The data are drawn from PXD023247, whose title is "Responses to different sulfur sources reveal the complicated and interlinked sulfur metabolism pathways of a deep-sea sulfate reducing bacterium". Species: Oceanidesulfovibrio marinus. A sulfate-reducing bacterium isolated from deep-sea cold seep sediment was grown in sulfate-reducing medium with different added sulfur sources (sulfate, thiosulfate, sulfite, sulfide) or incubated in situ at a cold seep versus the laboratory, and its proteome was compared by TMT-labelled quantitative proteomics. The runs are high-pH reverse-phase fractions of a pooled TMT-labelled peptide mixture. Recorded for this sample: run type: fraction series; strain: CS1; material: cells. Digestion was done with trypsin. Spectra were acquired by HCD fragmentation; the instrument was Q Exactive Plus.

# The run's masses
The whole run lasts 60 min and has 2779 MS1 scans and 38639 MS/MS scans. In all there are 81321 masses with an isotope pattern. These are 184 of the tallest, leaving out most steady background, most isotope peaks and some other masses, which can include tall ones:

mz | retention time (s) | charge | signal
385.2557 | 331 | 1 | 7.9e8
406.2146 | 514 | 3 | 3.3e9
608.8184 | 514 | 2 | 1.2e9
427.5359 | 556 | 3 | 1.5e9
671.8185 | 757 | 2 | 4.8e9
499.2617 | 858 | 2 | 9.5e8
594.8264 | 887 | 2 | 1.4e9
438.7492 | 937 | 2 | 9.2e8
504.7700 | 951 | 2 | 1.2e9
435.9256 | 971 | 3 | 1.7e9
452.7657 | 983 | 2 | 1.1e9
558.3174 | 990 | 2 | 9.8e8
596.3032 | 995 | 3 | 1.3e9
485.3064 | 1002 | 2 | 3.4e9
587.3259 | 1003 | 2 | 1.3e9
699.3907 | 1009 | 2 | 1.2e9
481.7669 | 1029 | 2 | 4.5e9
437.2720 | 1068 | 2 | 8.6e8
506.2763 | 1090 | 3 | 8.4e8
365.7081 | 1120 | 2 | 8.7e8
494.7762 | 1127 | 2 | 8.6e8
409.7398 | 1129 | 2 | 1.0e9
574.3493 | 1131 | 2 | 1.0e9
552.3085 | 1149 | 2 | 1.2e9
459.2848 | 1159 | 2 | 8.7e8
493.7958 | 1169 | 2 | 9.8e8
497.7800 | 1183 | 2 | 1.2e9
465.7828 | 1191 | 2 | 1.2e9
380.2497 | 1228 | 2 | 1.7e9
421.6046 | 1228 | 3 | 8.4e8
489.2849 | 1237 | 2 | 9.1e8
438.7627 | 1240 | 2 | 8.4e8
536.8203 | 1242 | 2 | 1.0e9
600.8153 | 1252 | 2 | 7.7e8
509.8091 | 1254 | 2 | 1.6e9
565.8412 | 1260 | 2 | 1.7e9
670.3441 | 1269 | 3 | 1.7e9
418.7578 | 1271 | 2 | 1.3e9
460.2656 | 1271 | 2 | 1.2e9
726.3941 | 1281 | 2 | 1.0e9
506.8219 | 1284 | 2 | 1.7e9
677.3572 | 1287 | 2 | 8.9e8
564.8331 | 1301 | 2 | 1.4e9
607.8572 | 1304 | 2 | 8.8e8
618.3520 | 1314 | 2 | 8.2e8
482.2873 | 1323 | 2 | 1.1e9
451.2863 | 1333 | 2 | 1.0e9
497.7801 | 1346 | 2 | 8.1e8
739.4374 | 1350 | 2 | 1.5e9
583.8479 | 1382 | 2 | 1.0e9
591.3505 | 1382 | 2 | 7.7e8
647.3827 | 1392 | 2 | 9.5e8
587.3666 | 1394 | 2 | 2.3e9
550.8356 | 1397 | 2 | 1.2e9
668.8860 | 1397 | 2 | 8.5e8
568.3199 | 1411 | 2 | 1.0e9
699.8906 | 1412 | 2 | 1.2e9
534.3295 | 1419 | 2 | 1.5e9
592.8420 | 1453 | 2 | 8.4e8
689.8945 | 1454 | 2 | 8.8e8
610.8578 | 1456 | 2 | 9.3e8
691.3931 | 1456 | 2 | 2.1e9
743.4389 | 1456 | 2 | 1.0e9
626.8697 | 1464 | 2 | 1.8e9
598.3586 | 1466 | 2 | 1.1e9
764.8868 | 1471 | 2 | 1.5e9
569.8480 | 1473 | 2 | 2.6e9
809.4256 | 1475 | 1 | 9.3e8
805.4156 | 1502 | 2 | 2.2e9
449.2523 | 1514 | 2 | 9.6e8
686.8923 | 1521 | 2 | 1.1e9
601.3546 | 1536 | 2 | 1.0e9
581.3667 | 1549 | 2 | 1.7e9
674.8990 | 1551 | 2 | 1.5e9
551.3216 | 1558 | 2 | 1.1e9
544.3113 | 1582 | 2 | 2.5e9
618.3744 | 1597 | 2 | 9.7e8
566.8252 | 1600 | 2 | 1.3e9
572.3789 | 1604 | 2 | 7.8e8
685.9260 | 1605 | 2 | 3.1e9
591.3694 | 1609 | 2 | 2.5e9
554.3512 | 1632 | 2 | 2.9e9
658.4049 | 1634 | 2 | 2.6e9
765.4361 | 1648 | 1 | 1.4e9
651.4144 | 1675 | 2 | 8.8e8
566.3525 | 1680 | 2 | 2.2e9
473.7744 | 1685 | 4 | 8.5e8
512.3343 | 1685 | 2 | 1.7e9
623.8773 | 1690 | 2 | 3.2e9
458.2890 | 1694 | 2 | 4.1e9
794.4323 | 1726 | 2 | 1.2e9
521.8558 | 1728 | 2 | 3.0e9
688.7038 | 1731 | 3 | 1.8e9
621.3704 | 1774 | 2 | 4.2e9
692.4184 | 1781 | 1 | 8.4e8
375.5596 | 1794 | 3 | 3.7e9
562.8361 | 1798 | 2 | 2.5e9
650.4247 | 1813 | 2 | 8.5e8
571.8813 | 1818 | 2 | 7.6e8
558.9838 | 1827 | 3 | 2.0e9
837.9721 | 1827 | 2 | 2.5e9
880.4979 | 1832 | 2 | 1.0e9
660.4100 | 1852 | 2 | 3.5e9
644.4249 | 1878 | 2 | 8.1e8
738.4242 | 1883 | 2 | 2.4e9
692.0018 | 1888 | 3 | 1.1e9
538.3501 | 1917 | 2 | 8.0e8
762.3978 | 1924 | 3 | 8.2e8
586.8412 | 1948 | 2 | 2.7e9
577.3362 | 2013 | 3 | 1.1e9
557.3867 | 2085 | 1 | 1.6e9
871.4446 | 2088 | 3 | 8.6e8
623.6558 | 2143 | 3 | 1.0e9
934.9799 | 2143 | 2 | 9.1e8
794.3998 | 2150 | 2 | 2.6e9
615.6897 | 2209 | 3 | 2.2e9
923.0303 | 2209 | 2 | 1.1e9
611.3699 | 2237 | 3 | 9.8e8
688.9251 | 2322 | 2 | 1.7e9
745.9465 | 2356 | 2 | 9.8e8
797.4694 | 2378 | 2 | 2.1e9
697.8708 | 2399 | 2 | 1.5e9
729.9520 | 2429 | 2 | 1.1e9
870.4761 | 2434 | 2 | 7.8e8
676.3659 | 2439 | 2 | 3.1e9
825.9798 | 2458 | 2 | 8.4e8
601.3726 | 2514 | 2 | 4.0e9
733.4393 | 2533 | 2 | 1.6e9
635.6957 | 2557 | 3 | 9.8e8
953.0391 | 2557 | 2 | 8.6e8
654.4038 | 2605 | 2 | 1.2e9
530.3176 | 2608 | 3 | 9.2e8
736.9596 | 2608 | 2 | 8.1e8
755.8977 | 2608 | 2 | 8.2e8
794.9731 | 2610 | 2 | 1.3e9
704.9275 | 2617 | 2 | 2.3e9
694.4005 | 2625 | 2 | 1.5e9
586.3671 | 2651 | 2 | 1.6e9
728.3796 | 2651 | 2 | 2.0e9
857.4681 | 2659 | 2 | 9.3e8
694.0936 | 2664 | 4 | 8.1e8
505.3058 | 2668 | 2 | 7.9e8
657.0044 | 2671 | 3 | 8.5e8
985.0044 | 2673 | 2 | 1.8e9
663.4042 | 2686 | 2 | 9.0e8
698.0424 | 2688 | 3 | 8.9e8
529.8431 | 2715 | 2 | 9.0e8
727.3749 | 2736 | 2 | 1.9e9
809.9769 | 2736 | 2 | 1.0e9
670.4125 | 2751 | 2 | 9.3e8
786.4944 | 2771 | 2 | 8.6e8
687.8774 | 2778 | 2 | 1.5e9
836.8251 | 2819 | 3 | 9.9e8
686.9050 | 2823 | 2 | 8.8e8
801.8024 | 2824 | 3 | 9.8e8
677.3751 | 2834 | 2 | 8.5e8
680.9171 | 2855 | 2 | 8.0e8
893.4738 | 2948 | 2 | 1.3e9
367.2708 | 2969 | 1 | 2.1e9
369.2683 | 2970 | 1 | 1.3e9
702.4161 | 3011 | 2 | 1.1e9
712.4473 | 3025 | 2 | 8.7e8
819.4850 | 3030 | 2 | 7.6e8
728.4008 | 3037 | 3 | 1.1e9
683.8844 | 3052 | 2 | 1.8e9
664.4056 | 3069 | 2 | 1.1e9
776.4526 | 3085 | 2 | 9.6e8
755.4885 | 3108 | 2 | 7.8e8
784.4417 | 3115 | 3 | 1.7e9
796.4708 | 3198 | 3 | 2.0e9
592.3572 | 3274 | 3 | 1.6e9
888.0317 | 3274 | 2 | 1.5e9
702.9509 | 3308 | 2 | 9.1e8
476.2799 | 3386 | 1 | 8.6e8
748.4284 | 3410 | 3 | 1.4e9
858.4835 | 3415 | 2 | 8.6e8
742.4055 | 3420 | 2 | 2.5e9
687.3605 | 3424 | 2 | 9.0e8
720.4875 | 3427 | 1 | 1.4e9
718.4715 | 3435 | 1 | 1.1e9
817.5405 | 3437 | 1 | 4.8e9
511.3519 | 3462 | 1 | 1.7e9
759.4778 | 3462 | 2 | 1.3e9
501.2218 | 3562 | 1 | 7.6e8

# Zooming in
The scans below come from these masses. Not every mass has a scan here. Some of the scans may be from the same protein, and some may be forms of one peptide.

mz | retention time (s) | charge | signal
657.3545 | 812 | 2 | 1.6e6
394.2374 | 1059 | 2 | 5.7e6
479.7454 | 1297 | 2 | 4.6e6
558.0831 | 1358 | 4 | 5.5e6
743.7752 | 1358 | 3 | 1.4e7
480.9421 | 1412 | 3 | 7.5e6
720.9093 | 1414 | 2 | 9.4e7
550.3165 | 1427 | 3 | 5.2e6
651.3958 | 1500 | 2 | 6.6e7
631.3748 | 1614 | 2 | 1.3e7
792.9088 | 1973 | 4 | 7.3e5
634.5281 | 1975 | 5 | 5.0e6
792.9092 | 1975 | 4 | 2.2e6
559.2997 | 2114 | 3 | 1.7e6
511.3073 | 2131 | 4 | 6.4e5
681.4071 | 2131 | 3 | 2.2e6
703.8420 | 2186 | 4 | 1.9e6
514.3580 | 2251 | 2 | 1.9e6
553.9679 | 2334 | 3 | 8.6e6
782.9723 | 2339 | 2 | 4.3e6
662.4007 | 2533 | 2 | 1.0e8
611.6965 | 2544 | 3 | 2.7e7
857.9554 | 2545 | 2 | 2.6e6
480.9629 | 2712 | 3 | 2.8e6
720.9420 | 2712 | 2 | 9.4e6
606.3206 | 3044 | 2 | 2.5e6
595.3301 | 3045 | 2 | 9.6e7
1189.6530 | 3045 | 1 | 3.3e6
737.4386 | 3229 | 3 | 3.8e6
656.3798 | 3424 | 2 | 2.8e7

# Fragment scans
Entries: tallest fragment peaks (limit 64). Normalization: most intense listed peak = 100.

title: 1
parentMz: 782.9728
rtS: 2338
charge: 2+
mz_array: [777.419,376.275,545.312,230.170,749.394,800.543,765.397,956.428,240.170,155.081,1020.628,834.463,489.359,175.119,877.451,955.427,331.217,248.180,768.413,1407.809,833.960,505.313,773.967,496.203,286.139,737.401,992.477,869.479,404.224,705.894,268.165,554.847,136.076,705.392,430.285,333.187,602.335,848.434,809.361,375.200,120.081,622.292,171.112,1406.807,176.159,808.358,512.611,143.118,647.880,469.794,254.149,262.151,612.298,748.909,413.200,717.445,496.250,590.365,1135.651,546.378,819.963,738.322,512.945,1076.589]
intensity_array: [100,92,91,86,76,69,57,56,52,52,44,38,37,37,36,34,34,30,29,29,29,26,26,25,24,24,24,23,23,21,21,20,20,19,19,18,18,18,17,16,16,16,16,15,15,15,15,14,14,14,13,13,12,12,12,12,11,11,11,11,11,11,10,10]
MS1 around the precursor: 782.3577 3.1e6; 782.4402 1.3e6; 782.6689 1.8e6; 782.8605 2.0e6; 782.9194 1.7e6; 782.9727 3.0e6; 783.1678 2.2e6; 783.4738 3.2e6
Sequence: [TMT6plex]-TVDGYPTIIK[TMT6plex], 0.99
Peaks accounted for: 376.275 (y1), 489.359 (y2), 800.543 (y5), 1020.628 (y7), 1135.651 (y8), 331.217 (b1), 430.285 (b2), 545.312 (b3), 602.335 (b4), 765.397 (b5), 1076.589 (b8), 737.401 (a5), 773.967 (parent-H2O^2+), 136.076 (immonium Y), 230.170 (whole tag)

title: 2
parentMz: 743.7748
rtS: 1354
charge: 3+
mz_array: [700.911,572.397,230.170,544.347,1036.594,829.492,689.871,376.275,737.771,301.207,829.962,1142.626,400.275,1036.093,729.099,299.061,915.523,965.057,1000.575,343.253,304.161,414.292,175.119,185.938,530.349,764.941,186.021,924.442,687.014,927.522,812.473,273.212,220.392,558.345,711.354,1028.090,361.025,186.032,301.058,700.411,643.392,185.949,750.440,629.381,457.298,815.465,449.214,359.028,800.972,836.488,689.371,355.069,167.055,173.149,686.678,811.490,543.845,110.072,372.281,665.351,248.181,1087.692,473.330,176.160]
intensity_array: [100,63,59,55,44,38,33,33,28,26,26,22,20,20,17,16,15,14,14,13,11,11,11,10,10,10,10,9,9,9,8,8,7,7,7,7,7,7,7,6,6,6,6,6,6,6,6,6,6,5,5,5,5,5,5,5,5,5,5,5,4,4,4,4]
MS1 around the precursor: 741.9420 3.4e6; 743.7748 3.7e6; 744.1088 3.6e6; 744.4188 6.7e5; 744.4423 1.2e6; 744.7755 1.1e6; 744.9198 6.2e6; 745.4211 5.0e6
Sequence: [TMT6plex]-AVGTATK[TMT6plex]PTDQEPVK[TMT6plex], 0.99
Peaks accounted for: 376.275 (y1), 572.397 (y3), 829.492 (y5), 1142.626 (y8), 750.440 (y9^2+), 800.972 (y10^2+), 836.488 (y11^2+), 915.523 (y13^2+), 965.057 (y14^2+), 301.207 (b1), 400.275 (b2), 457.298 (b3), 558.345 (b4), 629.381 (b5), 1087.692 (b7), 544.347 (b7^2+), 643.392 (b9^2+), 700.911 (b10^2+), 764.941 (b11^2+), 927.522 (b14^2+), 811.490 (y5-H2O), 812.473 (y5-NH3), 273.212 (a1), 372.281 (a2), 530.349 (a4), 737.771 (parent-H2O^3+), 230.170 (whole tag)

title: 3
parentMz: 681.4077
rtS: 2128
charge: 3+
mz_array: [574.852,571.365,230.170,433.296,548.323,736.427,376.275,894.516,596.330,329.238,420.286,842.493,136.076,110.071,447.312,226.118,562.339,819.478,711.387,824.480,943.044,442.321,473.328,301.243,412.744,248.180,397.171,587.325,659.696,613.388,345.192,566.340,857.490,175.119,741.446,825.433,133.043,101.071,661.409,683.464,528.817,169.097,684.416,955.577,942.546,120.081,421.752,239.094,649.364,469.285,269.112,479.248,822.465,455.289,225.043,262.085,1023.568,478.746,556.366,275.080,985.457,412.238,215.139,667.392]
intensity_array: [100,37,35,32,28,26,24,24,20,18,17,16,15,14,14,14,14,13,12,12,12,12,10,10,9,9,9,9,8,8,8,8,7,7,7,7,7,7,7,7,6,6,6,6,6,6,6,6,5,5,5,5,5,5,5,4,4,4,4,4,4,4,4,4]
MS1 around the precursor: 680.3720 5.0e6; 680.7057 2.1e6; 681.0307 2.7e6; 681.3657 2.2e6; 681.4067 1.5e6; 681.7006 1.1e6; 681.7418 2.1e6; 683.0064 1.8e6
Sequence: [TMT6plex]-VIEPPEPPDRPLPK[TMT6plex], 0.99
Peaks accounted for: 376.275 (y1), 473.328 (y2), 683.464 (y4), 420.286 (y5^2+), 574.852 (y8^2+), 736.427 (y11^2+), 857.490 (y13^2+), 329.238 (b1), 442.321 (b2), 571.365 (b3), 894.516 (b6), 469.285 (y6-NH3^2+), 566.340 (y8-NH3^2+), 301.243 (a1), 230.170 (whole tag)

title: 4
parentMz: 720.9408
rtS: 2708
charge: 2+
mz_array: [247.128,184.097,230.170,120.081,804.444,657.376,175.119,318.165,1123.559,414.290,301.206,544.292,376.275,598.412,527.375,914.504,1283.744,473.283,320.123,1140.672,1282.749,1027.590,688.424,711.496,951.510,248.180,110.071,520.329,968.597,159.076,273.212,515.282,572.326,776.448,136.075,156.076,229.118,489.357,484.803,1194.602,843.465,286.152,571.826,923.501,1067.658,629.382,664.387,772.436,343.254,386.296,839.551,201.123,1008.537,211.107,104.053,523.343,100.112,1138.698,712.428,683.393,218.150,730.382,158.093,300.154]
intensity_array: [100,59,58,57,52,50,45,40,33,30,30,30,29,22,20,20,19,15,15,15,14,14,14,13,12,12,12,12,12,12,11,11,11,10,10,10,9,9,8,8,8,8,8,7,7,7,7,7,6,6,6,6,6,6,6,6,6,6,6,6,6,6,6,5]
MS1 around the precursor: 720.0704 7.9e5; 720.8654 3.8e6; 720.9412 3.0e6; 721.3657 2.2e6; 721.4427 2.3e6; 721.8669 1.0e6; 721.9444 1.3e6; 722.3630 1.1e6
Sequence: [TMT6plex]-ALLALQEVAQR, 0.99
Peaks accounted for: 175.119 (y1), 473.283 (y4), 730.382 (y6), 843.465 (y7), 914.504 (y8), 1027.590 (y9), 1140.672 (y10), 301.206 (b1), 414.290 (b2), 527.375 (b3), 598.412 (b4), 711.496 (b5), 839.551 (b6), 968.597 (b7), 1067.658 (b8), 1138.698 (b9), 158.093 (y1-NH3), 286.152 (y2-NH3), 273.212 (a1), 386.296 (a2), 712.428 (parent-NH3^2+), 300.154 (internal EVA), 230.170 (whole tag)

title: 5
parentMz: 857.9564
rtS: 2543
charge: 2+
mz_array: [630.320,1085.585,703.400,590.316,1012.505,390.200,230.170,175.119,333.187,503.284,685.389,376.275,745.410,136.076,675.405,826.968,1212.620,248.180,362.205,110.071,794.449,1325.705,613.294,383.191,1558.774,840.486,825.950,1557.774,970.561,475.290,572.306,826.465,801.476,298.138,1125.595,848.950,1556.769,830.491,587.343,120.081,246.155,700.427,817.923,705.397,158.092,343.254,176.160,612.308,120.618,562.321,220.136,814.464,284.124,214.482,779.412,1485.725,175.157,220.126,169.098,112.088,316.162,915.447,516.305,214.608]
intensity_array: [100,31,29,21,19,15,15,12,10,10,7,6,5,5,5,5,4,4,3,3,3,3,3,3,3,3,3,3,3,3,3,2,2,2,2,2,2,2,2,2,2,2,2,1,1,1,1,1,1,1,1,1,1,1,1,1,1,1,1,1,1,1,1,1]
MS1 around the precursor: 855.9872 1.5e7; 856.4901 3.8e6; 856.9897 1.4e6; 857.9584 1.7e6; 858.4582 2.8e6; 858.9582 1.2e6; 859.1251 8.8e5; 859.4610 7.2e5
Sequence: [TMT6plex]-C[Carbamidomethyl]LSLPGIDPAESAR, 0.99
Peaks accounted for: 175.119 (y1), 246.155 (y2), 333.187 (y3), 630.320 (y6), 915.447 (y9), 1012.505 (y10), 1125.595 (y11), 1212.620 (y12), 1325.705 (y13), 390.200 (b1), 503.284 (b2), 590.316 (b3), 703.400 (b4), 970.561 (b7), 1085.585 (b8), 158.092 (y1-NH3), 316.162 (y3-NH3), 612.308 (y6-H2O), 613.294 (y6-NH3), 572.306 (b3-H2O), 685.389 (b4-H2O), 362.205 (a1), 475.290 (a2), 562.321 (a3), 675.405 (a4), 848.950 (parent-H2O^2+), 169.098 (internal PA), 284.124 (internal DPA), 298.138 (internal PAE), 383.191 (internal PGID), 112.088 (immonium R-NH3), 230.170 (whole tag)

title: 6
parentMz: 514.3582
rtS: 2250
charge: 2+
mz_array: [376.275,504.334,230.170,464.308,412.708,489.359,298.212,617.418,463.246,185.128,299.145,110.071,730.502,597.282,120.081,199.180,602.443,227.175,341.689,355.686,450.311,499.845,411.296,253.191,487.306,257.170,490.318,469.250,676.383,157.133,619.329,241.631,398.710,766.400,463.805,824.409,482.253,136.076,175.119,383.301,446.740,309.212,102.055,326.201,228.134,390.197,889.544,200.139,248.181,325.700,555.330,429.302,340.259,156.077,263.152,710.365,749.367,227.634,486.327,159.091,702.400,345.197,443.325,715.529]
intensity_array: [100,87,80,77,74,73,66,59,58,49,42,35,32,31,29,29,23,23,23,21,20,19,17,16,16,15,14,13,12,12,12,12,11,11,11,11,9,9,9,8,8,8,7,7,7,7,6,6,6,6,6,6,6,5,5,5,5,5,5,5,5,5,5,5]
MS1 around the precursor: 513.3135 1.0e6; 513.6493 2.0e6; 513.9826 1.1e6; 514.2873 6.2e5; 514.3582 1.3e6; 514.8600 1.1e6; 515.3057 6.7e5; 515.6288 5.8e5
Sequence: LAILIQK[TMT6plex], 0.85; else IALIIQK[TMT6plex], 0.10
Peaks accounted for (first sequence): 376.275 (y1), 504.334 (y2), 617.418 (y3), 730.502 (y4), 185.128 (b2), 298.212 (b3), 411.296 (b4), 486.327 (y2-H2O), 487.306 (y2-NH3), 157.133 (a2), 383.301 (a4), 340.259 (internal ILI), 230.170 (whole tag)

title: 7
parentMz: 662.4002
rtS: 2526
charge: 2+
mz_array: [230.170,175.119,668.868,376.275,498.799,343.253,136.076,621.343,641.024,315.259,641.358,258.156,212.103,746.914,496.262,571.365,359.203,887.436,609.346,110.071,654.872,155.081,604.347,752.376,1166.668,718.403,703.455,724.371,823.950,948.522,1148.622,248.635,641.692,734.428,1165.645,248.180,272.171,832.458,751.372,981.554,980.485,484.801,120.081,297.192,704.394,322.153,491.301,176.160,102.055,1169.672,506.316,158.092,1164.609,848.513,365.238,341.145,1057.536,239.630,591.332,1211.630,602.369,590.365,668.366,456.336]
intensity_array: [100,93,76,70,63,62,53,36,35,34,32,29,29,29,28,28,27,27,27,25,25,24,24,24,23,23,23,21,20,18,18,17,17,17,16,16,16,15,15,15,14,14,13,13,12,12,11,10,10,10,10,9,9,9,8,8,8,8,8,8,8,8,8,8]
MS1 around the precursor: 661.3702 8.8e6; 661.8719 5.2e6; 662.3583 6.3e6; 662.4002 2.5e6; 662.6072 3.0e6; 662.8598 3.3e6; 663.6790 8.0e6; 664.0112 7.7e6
Sequence: [TMT6plex]-IYDLVDK[TMT6plex], 0.99
Peaks accounted for: 376.275 (y1), 491.301 (y2), 590.365 (y3), 703.455 (y4), 343.253 (b1), 506.316 (b2), 621.343 (b3), 734.428 (b4), 948.522 (b6), 315.259 (a1), 136.076 (immonium Y), 230.170 (whole tag)

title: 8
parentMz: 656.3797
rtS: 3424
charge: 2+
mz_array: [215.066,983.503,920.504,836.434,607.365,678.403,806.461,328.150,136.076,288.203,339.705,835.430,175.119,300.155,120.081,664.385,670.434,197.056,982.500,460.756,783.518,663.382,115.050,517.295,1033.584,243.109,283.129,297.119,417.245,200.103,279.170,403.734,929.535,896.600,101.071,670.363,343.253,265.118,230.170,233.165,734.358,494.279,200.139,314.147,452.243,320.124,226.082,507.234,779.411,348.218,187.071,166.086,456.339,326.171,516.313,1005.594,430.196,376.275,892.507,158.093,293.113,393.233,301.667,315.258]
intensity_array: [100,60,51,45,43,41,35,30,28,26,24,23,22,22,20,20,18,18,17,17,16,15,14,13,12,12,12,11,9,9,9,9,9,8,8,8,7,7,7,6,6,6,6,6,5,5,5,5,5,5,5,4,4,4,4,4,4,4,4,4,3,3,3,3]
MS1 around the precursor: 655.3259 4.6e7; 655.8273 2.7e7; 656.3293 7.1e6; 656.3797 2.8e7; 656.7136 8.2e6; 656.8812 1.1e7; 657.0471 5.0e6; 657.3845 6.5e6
Sequence: [TMT6plex]-YTLAQNLIF, 0.99
Peaks accounted for: 166.086 (y1), 279.170 (y2), 393.233 (b1), 494.279 (b2), 607.365 (b3), 678.403 (b4), 806.461 (b5), 920.504 (b6), 1033.584 (b7), 892.507 (a6), 1005.594 (a7), 314.147 (internal AQN), 101.071 (immonium Q), 120.081 (immonium F), 136.076 (immonium Y), 230.170 (whole tag)

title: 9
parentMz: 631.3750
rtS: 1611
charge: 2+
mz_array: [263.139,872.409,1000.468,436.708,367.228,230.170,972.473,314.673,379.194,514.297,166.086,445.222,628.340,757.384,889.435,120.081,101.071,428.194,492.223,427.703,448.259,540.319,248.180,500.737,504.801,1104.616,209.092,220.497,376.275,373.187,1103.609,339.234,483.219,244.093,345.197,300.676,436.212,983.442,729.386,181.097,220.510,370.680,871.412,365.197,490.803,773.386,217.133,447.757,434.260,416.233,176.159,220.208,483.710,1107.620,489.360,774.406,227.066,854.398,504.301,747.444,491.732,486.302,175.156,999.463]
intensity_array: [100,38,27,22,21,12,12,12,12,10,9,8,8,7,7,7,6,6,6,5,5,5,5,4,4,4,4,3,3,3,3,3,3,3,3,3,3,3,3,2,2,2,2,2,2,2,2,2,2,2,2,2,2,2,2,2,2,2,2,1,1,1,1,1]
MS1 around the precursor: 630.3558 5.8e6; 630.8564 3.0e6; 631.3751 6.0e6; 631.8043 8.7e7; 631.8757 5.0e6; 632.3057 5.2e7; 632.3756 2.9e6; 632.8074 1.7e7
Sequence: [TMT6plex]-DAVEELK[TMT6plex], 0.90
Peaks accounted for: 376.275 (y1), 489.360 (y2), 747.444 (y4), 345.197 (b1), 416.233 (b2), 773.386 (b5), 230.170 (whole tag)

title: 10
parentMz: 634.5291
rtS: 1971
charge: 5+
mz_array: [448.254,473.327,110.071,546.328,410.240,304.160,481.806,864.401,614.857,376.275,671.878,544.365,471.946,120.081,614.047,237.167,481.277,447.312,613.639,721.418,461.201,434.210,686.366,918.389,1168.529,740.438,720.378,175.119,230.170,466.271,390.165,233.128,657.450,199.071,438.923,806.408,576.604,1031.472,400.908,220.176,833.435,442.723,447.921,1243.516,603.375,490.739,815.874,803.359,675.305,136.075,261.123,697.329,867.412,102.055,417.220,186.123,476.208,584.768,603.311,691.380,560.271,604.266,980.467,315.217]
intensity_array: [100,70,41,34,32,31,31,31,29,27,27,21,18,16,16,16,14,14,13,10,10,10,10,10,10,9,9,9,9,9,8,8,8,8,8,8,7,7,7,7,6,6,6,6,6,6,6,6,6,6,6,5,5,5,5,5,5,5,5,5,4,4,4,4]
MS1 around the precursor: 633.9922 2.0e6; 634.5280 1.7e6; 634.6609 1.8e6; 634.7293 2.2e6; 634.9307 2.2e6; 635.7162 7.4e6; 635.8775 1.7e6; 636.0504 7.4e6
Sequence: [TMT6plex]-K[TMT6plex]FLDEHNVPYEAVHLDQAQGDER, 0.99
Peaks accounted for: 175.119 (y1), 304.160 (y2), 476.208 (y4), 604.266 (y5), 675.305 (y6), 803.359 (y7), 918.389 (y8), 1031.472 (y9), 1168.529 (y10), 584.768 (y10^2+), 815.874 (y14^2+), 864.401 (y15^2+), 576.604 (y15^3+), 481.806 (b4^2+), 546.328 (b5^2+), 614.857 (b6^2+), 410.240 (b6^3+), 671.878 (b7^2+), 448.254 (b7^3+), 721.418 (b8^2+), 481.277 (b8^3+), 233.128 (internal PY-CO), 261.123 (internal PY), 390.165 (internal PYE), 461.201 (internal PYEA), 560.271 (internal PYEAV), 697.329 (internal PYEAVH), 102.055 (immonium E), 110.071 (immonium H), 120.081 (immonium F), 136.075 (immonium Y), 230.170 (whole tag)
Likely co-fragmented peptide: [TMT6plex]-TM[Oxidation]LEM[Oxidation]C[Carbamidomethyl]SEIAPK[TMT6plex], charge 3, m/z 633.99; its peaks: 376.275 (y1), 473.327 (y2), 544.365 (y3), 657.450 (y4), 720.378 (b4), 867.412 (b5), 1243.516 (b8)

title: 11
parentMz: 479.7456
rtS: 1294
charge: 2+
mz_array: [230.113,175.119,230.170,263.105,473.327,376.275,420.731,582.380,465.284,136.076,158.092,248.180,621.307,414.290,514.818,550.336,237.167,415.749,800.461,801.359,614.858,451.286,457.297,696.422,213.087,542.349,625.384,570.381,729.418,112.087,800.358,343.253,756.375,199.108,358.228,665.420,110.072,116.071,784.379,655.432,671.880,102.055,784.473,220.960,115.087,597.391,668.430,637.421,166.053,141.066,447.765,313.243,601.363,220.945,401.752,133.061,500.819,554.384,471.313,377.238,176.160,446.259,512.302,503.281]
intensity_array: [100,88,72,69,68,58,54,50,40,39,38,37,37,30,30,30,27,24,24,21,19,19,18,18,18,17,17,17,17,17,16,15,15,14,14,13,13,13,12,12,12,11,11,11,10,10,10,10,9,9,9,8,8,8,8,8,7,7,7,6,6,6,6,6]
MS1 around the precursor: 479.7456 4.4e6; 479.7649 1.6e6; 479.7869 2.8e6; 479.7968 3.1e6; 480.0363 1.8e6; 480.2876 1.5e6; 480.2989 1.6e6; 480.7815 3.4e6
Sequence: unknown

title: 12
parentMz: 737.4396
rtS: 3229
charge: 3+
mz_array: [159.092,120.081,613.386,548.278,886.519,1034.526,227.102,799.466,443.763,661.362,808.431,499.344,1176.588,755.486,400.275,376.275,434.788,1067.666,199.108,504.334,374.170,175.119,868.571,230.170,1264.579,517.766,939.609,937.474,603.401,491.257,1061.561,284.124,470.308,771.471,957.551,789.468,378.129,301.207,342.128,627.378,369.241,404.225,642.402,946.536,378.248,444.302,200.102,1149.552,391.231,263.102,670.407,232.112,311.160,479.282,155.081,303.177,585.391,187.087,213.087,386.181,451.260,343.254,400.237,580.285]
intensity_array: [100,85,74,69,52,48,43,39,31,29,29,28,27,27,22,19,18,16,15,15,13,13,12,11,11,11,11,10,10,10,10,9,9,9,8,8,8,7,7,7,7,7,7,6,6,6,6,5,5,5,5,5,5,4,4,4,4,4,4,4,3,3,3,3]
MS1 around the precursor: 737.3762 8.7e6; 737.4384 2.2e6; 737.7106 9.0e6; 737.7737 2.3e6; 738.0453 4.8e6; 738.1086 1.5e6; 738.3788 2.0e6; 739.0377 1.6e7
Sequence: [TMT6plex]-ITPTILAQWAPGEVQK[TMT6plex], 0.99
Peaks accounted for: 376.275 (y1), 504.334 (y2), 603.401 (y3), 789.468 (y5), 886.519 (y6), 443.763 (y6^2+), 957.551 (y7), 479.282 (y7^2+), 343.254 (b1), 444.302 (b2), 642.402 (b4), 755.486 (b5), 868.571 (b6), 939.609 (b7), 1067.666 (b8), 585.391 (y3-H2O), 284.124 (internal PGE), 386.181 (internal AQW), 159.092 (immonium W), 230.170 (whole tag)

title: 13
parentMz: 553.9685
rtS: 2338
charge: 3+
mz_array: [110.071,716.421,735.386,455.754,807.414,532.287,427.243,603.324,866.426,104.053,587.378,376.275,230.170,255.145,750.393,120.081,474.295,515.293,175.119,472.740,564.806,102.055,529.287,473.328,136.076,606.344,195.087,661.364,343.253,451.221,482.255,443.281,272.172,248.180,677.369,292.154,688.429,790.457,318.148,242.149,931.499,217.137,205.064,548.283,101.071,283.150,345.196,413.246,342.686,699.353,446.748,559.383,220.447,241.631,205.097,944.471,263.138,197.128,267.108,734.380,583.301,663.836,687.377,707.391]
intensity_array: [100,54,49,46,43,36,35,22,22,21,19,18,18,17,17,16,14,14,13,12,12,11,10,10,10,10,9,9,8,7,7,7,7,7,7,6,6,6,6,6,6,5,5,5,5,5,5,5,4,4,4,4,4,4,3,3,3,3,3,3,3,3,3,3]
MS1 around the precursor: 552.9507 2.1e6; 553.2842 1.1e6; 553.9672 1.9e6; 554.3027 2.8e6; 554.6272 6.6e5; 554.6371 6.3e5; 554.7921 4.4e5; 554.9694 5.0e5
Sequence: [TMT6plex]-LMLEHGFAPYPR, 0.99
Peaks accounted for: 175.119 (y1), 272.172 (y2), 532.287 (y4), 603.324 (y5), 750.393 (y6), 807.414 (y7), 944.471 (y8), 472.740 (y8^2+), 343.253 (b1), 474.295 (b2), 587.378 (b3), 716.421 (b4), 427.243 (b5^2+), 455.754 (b6^2+), 529.287 (b7^2+), 564.806 (b8^2+), 255.145 (y2-NH3), 446.748 (b6-H2O^2+), 734.380 (b11-H2O^2+), 559.383 (a3), 688.429 (a4), 195.087 (internal HG), 205.097 (internal GF), 267.108 (internal EH), 102.055 (immonium E), 104.053 (immonium M), 110.071 (immonium H), 120.081 (immonium F), 136.076 (immonium Y), 230.170 (whole tag)

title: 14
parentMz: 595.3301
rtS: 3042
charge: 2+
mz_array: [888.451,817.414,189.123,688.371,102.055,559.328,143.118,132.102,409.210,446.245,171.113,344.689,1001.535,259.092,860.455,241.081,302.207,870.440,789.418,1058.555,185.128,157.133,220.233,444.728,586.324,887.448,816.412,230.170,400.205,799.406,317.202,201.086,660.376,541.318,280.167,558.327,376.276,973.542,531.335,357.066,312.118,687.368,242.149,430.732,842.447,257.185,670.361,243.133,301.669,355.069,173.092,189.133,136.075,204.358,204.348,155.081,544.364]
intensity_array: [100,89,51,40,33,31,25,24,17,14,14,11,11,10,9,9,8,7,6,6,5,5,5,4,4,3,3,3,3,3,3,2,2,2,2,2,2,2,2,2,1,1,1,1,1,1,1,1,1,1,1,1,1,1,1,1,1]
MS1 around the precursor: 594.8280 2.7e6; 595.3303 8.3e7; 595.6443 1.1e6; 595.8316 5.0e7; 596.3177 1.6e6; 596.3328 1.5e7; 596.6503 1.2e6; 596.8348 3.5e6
Sequence: [TMT6plex]-SELEEALGL, 0.99
Peaks accounted for: 132.102 (y1), 189.123 (y2), 302.207 (y3), 317.202 (b1), 446.245 (b2), 559.328 (b3), 688.371 (b4), 817.414 (b5), 888.451 (b6), 1001.535 (b7), 1058.555 (b8), 171.113 (y2-H2O), 541.318 (b3-H2O), 670.361 (b4-H2O), 799.406 (b5-H2O), 870.440 (b6-H2O), 531.335 (a3), 660.376 (a4), 789.418 (a5), 860.455 (a6), 973.542 (a7), 586.324 (parent-H2O^2+), 157.133 (internal AL-CO), 173.092 (internal EA-CO), 185.128 (internal AL), 201.086 (internal EA), 241.081 (internal EE-H2O), 242.149 (internal ALG), 243.133 (internal EL), 259.092 (internal EE), 102.055 (immonium E), 230.170 (whole tag)

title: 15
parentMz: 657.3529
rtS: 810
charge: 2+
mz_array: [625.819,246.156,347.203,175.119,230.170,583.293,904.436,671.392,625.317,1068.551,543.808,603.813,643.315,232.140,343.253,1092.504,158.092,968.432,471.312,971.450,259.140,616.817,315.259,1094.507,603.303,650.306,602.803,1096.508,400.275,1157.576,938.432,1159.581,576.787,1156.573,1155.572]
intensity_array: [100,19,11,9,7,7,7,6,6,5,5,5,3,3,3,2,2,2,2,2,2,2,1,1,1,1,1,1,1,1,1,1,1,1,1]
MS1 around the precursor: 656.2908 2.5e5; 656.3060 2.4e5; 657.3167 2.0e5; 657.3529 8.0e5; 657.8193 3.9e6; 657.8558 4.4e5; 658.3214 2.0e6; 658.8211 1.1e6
Sequence: [TMT6plex]-IQAEPQGDAR, 0.99
Peaks accounted for: 175.119 (y1), 246.156 (y2), 643.315 (y6), 971.450 (y9), 343.253 (b1), 471.312 (b2), 671.392 (b4), 1068.551 (b8), 158.092 (y1-NH3), 315.259 (a1), 230.170 (whole tag)

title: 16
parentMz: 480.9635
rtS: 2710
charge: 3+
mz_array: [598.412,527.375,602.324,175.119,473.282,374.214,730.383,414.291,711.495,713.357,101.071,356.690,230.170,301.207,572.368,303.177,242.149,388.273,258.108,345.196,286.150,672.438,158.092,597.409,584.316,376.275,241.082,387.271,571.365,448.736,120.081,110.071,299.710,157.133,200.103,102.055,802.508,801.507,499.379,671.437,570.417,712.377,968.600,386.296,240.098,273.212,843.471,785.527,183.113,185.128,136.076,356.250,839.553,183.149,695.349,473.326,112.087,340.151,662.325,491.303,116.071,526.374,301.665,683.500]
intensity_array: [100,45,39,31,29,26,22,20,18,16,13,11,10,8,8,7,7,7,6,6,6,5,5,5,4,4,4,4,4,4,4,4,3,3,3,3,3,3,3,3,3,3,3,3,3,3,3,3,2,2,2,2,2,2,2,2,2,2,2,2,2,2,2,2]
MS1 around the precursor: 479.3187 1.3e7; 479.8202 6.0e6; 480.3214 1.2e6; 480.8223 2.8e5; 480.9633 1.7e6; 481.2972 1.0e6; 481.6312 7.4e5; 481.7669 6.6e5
The same neutral mass as scan 4, in a different charge state and at about the same time. The peaks in common include that scan's b4, b5, b6, b7, y1, y4, y6 and y7.
Sequence: [TMT6plex]-ALLALQEVAQR, 0.99
Peaks accounted for: 175.119 (y1), 303.177 (y2), 374.214 (y3), 473.282 (y4), 602.324 (y5), 301.665 (y5^2+), 730.383 (y6), 843.471 (y7), 301.207 (b1), 414.291 (b2), 527.375 (b3), 598.412 (b4), 711.495 (b5), 839.553 (b6), 968.600 (b7), 158.092 (y1-NH3), 286.150 (y2-NH3), 584.316 (y5-H2O), 712.377 (y6-H2O), 713.357 (y6-NH3), 356.690 (y6-H2O^2+), 273.212 (a1), 386.296 (a2), 499.379 (a3), 570.417 (a4), 683.500 (a5), 157.133 (internal LA-CO), 185.128 (internal LA), 200.103 (internal AQ), 240.098 (internal QE-H2O), 242.149 (internal LQ), 258.108 (internal QE), 101.071 (immonium Q), 102.055 (immonium E), 112.087 (immonium R-NH3), 230.170 (whole tag)

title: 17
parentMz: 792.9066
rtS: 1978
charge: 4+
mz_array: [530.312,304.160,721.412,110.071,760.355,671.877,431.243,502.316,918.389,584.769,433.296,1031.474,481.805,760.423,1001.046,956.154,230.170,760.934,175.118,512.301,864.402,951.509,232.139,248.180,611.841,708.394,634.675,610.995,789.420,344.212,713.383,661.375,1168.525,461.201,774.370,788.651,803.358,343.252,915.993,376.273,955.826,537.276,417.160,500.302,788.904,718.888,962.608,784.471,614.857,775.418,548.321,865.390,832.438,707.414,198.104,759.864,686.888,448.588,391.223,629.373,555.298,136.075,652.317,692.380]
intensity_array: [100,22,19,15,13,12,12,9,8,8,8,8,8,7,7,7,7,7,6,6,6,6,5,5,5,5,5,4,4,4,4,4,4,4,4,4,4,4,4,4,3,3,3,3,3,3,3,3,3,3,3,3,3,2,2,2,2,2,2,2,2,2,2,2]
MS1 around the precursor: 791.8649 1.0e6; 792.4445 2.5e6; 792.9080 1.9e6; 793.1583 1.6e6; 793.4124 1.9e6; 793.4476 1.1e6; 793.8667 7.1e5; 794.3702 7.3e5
The same neutral mass as scan 10, at another charge and at about the same time. The peaks in common include scan 10's y1, y2, y7, y8, y9, y10, y10^2+ and y15^2+.
Sequence: [TMT6plex]-K[TMT6plex]FLDEHNVPYEAVHLDQAQGDER, 0.99
Peaks accounted for: 175.118 (y1), 304.160 (y2), 803.358 (y7), 918.389 (y8), 1031.474 (y9), 1168.525 (y10), 584.769 (y10^2+), 864.402 (y15^2+), 962.608 (b4), 481.805 (b4^2+), 614.857 (b6^2+), 671.877 (b7^2+), 721.412 (b8^2+), 915.993 (b11^2+), 610.995 (b11^3+), 951.509 (b12^2+), 634.675 (b12^3+), 1001.046 (b13^2+), 713.383 (b14^3+), 789.420 (b16^3+), 955.826 (b21^3+), 760.934 (b9-H2O^2+), 788.651 (parent-NH3^4+), 461.201 (internal PYEA), 110.071 (immonium H), 136.075 (immonium Y), 230.170 (whole tag), 788.904 (parent-NH3^4+ isotope), 956.154 (b21^3+ isotope)

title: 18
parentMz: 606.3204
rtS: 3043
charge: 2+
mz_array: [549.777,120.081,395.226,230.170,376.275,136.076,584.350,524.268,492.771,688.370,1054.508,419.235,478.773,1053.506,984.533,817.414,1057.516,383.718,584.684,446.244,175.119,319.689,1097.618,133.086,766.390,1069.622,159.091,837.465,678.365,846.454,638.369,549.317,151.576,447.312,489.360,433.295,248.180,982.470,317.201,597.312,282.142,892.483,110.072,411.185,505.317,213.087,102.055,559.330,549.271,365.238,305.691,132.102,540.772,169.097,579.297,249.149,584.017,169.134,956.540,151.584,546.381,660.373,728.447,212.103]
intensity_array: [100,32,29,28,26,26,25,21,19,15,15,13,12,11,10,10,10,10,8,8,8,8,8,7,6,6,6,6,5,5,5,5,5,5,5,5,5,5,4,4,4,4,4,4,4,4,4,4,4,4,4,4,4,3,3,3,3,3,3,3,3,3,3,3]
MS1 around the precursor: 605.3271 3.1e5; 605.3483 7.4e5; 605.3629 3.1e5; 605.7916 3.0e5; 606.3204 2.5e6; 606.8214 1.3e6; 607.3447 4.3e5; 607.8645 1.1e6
Sequence: unassigned

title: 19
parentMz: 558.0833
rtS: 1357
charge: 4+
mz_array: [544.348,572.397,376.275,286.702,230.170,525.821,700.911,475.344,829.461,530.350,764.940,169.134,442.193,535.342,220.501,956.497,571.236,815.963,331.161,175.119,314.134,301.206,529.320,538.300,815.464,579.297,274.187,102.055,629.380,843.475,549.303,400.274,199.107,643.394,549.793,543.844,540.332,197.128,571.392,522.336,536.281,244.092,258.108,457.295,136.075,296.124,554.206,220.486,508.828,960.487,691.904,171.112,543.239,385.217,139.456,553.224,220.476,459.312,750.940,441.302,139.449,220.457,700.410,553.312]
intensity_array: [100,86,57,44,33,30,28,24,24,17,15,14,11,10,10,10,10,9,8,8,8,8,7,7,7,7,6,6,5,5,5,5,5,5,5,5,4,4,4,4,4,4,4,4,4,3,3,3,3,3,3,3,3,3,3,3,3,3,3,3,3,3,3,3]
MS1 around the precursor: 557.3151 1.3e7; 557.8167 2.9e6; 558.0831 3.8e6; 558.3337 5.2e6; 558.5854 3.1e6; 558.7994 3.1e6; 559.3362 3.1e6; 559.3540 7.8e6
The same neutral mass as scan 2, at another charge and at about the same time. Shared peaks include scan 2's b3, b5, b7^2+, b9^2+, b10^2+, b11^2+, y1 and y3.
Sequence: [TMT6plex]-AVGTATK[TMT6plex]PTDQEPVK[TMT6plex], 0.99
Peaks accounted for: 376.275 (y1), 475.344 (y2), 572.397 (y3), 286.702 (y3^2+), 301.206 (b1), 400.274 (b2), 457.295 (b3), 629.380 (b5), 544.348 (b7^2+), 643.394 (b9^2+), 700.911 (b10^2+), 764.940 (b11^2+), 829.461 (b12^2+), 540.332 (b4-H2O), 535.342 (b7-H2O^2+), 691.904 (b10-H2O^2+), 169.134 (internal PV-CO), 171.112 (internal PT-CO), 197.128 (internal PV), 199.107 (internal PT), 244.092 (internal DQ), 258.108 (internal QE), 296.124 (internal PTD-H2O), 314.134 (internal PTD), 331.161 (internal GTAT), 441.302 (internal TK[TMT6plex]-H2O), 442.193 (internal PTDQ), 459.312 (internal TK[TMT6plex]), 530.350 (internal ATK[TMT6plex]), 571.236 (internal PTDQE), 102.055 (immonium E), 230.170 (whole tag)

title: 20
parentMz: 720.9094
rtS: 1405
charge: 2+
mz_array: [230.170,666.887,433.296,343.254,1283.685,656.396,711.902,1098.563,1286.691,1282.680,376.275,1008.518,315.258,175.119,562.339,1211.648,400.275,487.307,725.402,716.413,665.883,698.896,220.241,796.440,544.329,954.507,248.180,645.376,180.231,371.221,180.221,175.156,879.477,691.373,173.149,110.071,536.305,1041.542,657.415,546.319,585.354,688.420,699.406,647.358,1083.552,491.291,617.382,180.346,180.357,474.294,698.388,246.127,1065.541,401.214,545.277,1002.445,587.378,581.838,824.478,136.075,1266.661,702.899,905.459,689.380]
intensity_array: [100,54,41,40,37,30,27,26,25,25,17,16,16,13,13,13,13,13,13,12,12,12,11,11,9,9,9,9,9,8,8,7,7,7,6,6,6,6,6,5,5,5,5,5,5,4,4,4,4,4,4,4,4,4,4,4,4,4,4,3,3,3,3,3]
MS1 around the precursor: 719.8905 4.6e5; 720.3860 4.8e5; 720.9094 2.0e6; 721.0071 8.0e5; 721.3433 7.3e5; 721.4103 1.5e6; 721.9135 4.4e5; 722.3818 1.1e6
Sequence: [TMT6plex]-LGSGTAYEGK[TMT6plex], 0.99
Peaks accounted for: 376.275 (y1), 433.296 (y2), 562.339 (y3), 725.402 (y4), 796.440 (y5), 954.507 (y7), 1041.542 (y8), 1098.563 (y9), 343.254 (b1), 400.275 (b2), 487.307 (b3), 544.329 (b4), 645.376 (b5), 716.413 (b6), 879.477 (b7), 1008.518 (b8), 1065.541 (b9), 315.258 (a1), 617.382 (a5), 688.420 (a6), 711.902 (parent-H2O^2+), 136.075 (immonium Y), 230.170 (whole tag)

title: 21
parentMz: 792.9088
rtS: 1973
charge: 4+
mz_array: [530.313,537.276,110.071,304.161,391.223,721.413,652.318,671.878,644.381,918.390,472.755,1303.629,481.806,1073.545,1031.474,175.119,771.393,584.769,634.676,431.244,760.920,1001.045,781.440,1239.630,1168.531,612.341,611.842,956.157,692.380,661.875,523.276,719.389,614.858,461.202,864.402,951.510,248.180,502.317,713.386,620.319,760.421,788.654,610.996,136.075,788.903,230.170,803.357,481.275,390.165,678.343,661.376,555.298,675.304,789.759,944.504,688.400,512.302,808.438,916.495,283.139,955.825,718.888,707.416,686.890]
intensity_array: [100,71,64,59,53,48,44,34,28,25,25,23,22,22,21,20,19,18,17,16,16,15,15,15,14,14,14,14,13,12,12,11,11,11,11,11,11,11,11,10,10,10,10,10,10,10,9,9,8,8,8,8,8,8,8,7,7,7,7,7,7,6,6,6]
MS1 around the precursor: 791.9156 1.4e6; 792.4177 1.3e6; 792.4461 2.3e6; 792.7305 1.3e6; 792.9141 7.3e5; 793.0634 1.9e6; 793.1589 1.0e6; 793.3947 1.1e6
The same neutral mass as scan 10, at another charge and at about the same time. The peaks in common include that scan's y2, y6, y7, y8, y9, y10, y10^2+ and y15^2+.
Sequence: [TMT6plex]-K[TMT6plex]FLDEHNVPYEAVHLDQAQGDER, 0.99
Peaks accounted for: 175.119 (y1), 304.161 (y2), 675.304 (y6), 803.357 (y7), 918.390 (y8), 1031.474 (y9), 1168.531 (y10), 584.769 (y10^2+), 864.402 (y15^2+), 481.806 (b4^2+), 614.858 (b6^2+), 671.878 (b7^2+), 721.413 (b8^2+), 481.275 (b8^3+), 610.996 (b11^3+), 951.510 (b12^2+), 634.676 (b12^3+), 1001.045 (b13^2+), 713.386 (b14^3+), 955.825 (b21^3+), 788.654 (parent-NH3^4+), 390.165 (internal PYE), 461.202 (internal PYEA), 110.071 (immonium H), 136.075 (immonium Y), 230.170 (whole tag), 788.903 (parent-NH3^4+ isotope), 956.157 (b21^3+ isotope)
Likely co-fragmented peptide: [TMT6plex]-TEALHYEPGQAM[Oxidation]DLASLER, charge 3, m/z 792.73; its peaks: 644.381 (b4), 688.400 (y6), 781.440 (b5), 944.504 (b6), 1073.545 (b7), 1303.629 (y12)

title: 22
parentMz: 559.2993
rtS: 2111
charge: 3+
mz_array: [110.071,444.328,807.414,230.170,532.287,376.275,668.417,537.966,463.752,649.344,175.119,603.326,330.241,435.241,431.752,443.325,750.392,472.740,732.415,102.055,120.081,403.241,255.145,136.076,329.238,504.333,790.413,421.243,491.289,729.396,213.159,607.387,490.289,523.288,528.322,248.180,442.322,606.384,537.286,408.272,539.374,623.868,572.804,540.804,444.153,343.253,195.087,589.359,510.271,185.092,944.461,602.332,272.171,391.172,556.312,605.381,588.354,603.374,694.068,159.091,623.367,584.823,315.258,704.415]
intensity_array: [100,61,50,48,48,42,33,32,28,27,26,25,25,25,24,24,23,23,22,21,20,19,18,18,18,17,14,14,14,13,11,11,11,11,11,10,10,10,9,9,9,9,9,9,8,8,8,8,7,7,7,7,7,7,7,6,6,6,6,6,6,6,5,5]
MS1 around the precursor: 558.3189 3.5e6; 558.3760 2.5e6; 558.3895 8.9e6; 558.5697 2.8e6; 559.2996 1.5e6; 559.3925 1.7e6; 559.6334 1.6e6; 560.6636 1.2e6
Relative to scan 13, the neutral mass is about 15.99 Da heavier. The peaks in common include that scan's b1, y1, y2, y4, y5, y6, y7 and y8^2+. Moved by the same mass, divided by the ion's charge: scan 13's b2 to 490.289, b3 to 603.374, b4 to 732.415, b6^2+ to 463.752, b7^2+ to 537.286.
Sequence: [TMT6plex]-LM[Oxidation]LEHGFAPYPR, 0.99
Peaks accounted for: 175.119 (y1), 272.171 (y2), 532.287 (y4), 603.326 (y5), 750.392 (y6), 807.414 (y7), 472.740 (y8^2+), 343.253 (b1), 490.289 (b2), 603.374 (b3), 732.415 (b4), 463.752 (b6^2+), 537.286 (b7^2+), 572.804 (b8^2+), 255.145 (y2-NH3), 539.374 (b3-CH4SO), 668.417 (b4-CH4SO), 315.258 (a1), 537.966 (parent-CH4SO^3+), 195.087 (internal HG), 102.055 (immonium E), 110.071 (immonium H), 120.081 (immonium F), 136.076 (immonium Y), 230.170 (whole tag)

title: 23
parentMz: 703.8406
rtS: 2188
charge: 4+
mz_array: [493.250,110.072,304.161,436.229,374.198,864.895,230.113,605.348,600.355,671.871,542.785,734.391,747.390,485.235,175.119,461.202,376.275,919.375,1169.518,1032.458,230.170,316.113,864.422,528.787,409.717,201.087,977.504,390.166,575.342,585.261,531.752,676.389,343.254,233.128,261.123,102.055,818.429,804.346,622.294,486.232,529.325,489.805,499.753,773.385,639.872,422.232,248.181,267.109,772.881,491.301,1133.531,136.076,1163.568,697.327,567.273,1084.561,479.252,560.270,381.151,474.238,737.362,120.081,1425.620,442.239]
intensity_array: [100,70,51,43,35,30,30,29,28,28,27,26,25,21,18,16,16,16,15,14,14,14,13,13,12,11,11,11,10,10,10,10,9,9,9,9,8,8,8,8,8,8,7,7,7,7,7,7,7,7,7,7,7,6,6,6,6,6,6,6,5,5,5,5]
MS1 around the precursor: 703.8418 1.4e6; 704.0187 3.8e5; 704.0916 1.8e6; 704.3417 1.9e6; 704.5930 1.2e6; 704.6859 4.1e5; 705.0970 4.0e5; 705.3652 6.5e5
Sequence: [TMT6plex]-FLDEHNVPYEAVHLDQAQ[Deamidated]GDER, 0.50; else [TMT6plex]-FLDEHNVPYEAVHLDQ[Deamidated]AQGDER, 0.45
Peaks accounted for (first sequence): 175.119 (y1), 304.161 (y2), 804.346 (y7), 919.375 (y8), 1032.458 (y9), 1169.518 (y10), 585.261 (y10^2+), 864.895 (y15^2+), 605.348 (b3), 734.391 (b4), 436.229 (b5^2+), 493.250 (b6^2+), 1084.561 (b7), 542.785 (b7^2+), 737.362 (b10^2+), 772.881 (b11^2+), 201.087 (internal EA), 233.128 (internal PY-CO), 261.123 (internal PY), 267.109 (internal EH), 381.151 (internal EHN), 390.166 (internal PYE), 461.202 (internal PYEA), 560.270 (internal PYEAV), 697.327 (internal PYEAVH), 102.055 (immonium E), 110.072 (immonium H), 120.081 (immonium F), 136.076 (immonium Y), 230.170 (whole tag), 773.385 (b11^2+ isotope)

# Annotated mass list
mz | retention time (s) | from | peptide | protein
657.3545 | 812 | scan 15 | [TMT6plex]-IQAEPQGDAR | Tetratricopeptide repeat protein (A0A6P1ZN43)
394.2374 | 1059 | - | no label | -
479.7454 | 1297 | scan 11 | no label | -
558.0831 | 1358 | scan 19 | [TMT6plex]-AVGTATK[TMT6plex]PTDQEPVK[TMT6plex] | Polymer-forming cytoskeletal protein (A0A6P1ZJQ1)
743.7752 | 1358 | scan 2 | [TMT6plex]-AVGTATK[TMT6plex]PTDQEPVK[TMT6plex] | Polymer-forming cytoskeletal protein (A0A6P1ZJQ1)
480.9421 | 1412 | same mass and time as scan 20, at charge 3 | [TMT6plex]-LGSGTAYEGK[TMT6plex] | Polymer-forming cytoskeletal protein (A0A6P1ZJQ1)
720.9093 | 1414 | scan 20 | [TMT6plex]-LGSGTAYEGK[TMT6plex] | Polymer-forming cytoskeletal protein (A0A6P1ZJQ1)
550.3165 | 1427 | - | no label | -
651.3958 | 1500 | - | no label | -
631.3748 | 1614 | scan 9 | [TMT6plex]-DAVEELK[TMT6plex] | histidine kinase (A0ABX6NIT4)
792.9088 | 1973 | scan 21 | [TMT6plex]-K[TMT6plex]FLDEHNVPYEAVHLDQAQGDER | Glutaredoxin family protein (A0A6P1ZF32)
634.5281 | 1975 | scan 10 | [TMT6plex]-K[TMT6plex]FLDEHNVPYEAVHLDQAQGDER | Glutaredoxin family protein (A0A6P1ZF32)
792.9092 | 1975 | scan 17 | [TMT6plex]-K[TMT6plex]FLDEHNVPYEAVHLDQAQGDER | Glutaredoxin family protein (A0A6P1ZF32)
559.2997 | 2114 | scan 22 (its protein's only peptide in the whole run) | [TMT6plex]-LM[Oxidation]LEHGFAPYPR | D-alanyl-D-alanine dipeptidase (A0ABX6NG12) (rests on one peptide)
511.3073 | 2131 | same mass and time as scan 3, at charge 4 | [TMT6plex]-VIEPPEPPDRPLPK[TMT6plex] | pilQ
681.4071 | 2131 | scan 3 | [TMT6plex]-VIEPPEPPDRPLPK[TMT6plex] | pilQ
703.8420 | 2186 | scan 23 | [TMT6plex]-FLDEHNVPYEAVHLDQAQ[Deamidated]GDER (site uncertain) | Glutaredoxin family protein (A0A6P1ZF32)
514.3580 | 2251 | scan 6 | LAILIQK[TMT6plex] | pilQ
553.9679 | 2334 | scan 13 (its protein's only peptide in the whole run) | [TMT6plex]-LMLEHGFAPYPR | D-alanyl-D-alanine dipeptidase (A0ABX6NG12) (rests on one peptide)
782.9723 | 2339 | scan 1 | [TMT6plex]-TVDGYPTIIK[TMT6plex] | pilQ
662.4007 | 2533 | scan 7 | [TMT6plex]-IYDLVDK[TMT6plex] | pilQ
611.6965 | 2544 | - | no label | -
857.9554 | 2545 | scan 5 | [TMT6plex]-C[Carbamidomethyl]LSLPGIDPAESAR | Tetratricopeptide repeat protein (A0A6P1ZN43)
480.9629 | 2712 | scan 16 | [TMT6plex]-ALLALQEVAQR | histidine kinase (A0ABX6NIT4)
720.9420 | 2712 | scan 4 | [TMT6plex]-ALLALQEVAQR | histidine kinase (A0ABX6NIT4)
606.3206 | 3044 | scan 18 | no label | -
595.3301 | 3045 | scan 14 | [TMT6plex]-SELEEALGL | Glutaredoxin family protein (A0A6P1ZF32)
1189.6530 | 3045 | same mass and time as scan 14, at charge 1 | [TMT6plex]-SELEEALGL | Glutaredoxin family protein (A0A6P1ZF32)
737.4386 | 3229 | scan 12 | [TMT6plex]-ITPTILAQWAPGEVQK[TMT6plex] | pilQ
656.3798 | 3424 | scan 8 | [TMT6plex]-YTLAQNLIF | Tetratricopeptide repeat protein (A0A6P1ZN43)

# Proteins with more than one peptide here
- Scans 1, 3, 6, 7 and 12: 5 peptides of Type IV pilus secretin PilQ (pilQ, A0A6P1ZIH4). These scans cover residues 63-76, 244-250, 431-437, 447-456 and 517-532 of its 569 residues.
- Scans 2, 19 and 20: 2 peptides of Polymer-forming cytoskeletal protein (DQK91_04625, A0A6P1ZJQ1). These scans cover residues 10-19 and 122-136 of its 145 residues.
- Scans 4, 9 and 16: 2 peptides of histidine kinase (E8L03_17180, A0ABX6NIT4). These scans cover residues 541-551 and 622-628 of its 886 residues.
- Scans 5, 8 and 15: 3 peptides of Tetratricopeptide repeat protein (DQK91_03965, A0A6P1ZN43). These scans cover residues 70-79, 145-158 and 198-206 of its 280 residues.
- Scans 10, 14, 17, 21 and 23: 3 peptides of Glutaredoxin family protein (DQK91_14915, A0A6P1ZF32). These scans cover residues 28-50 and 84-92 of its 92 residues.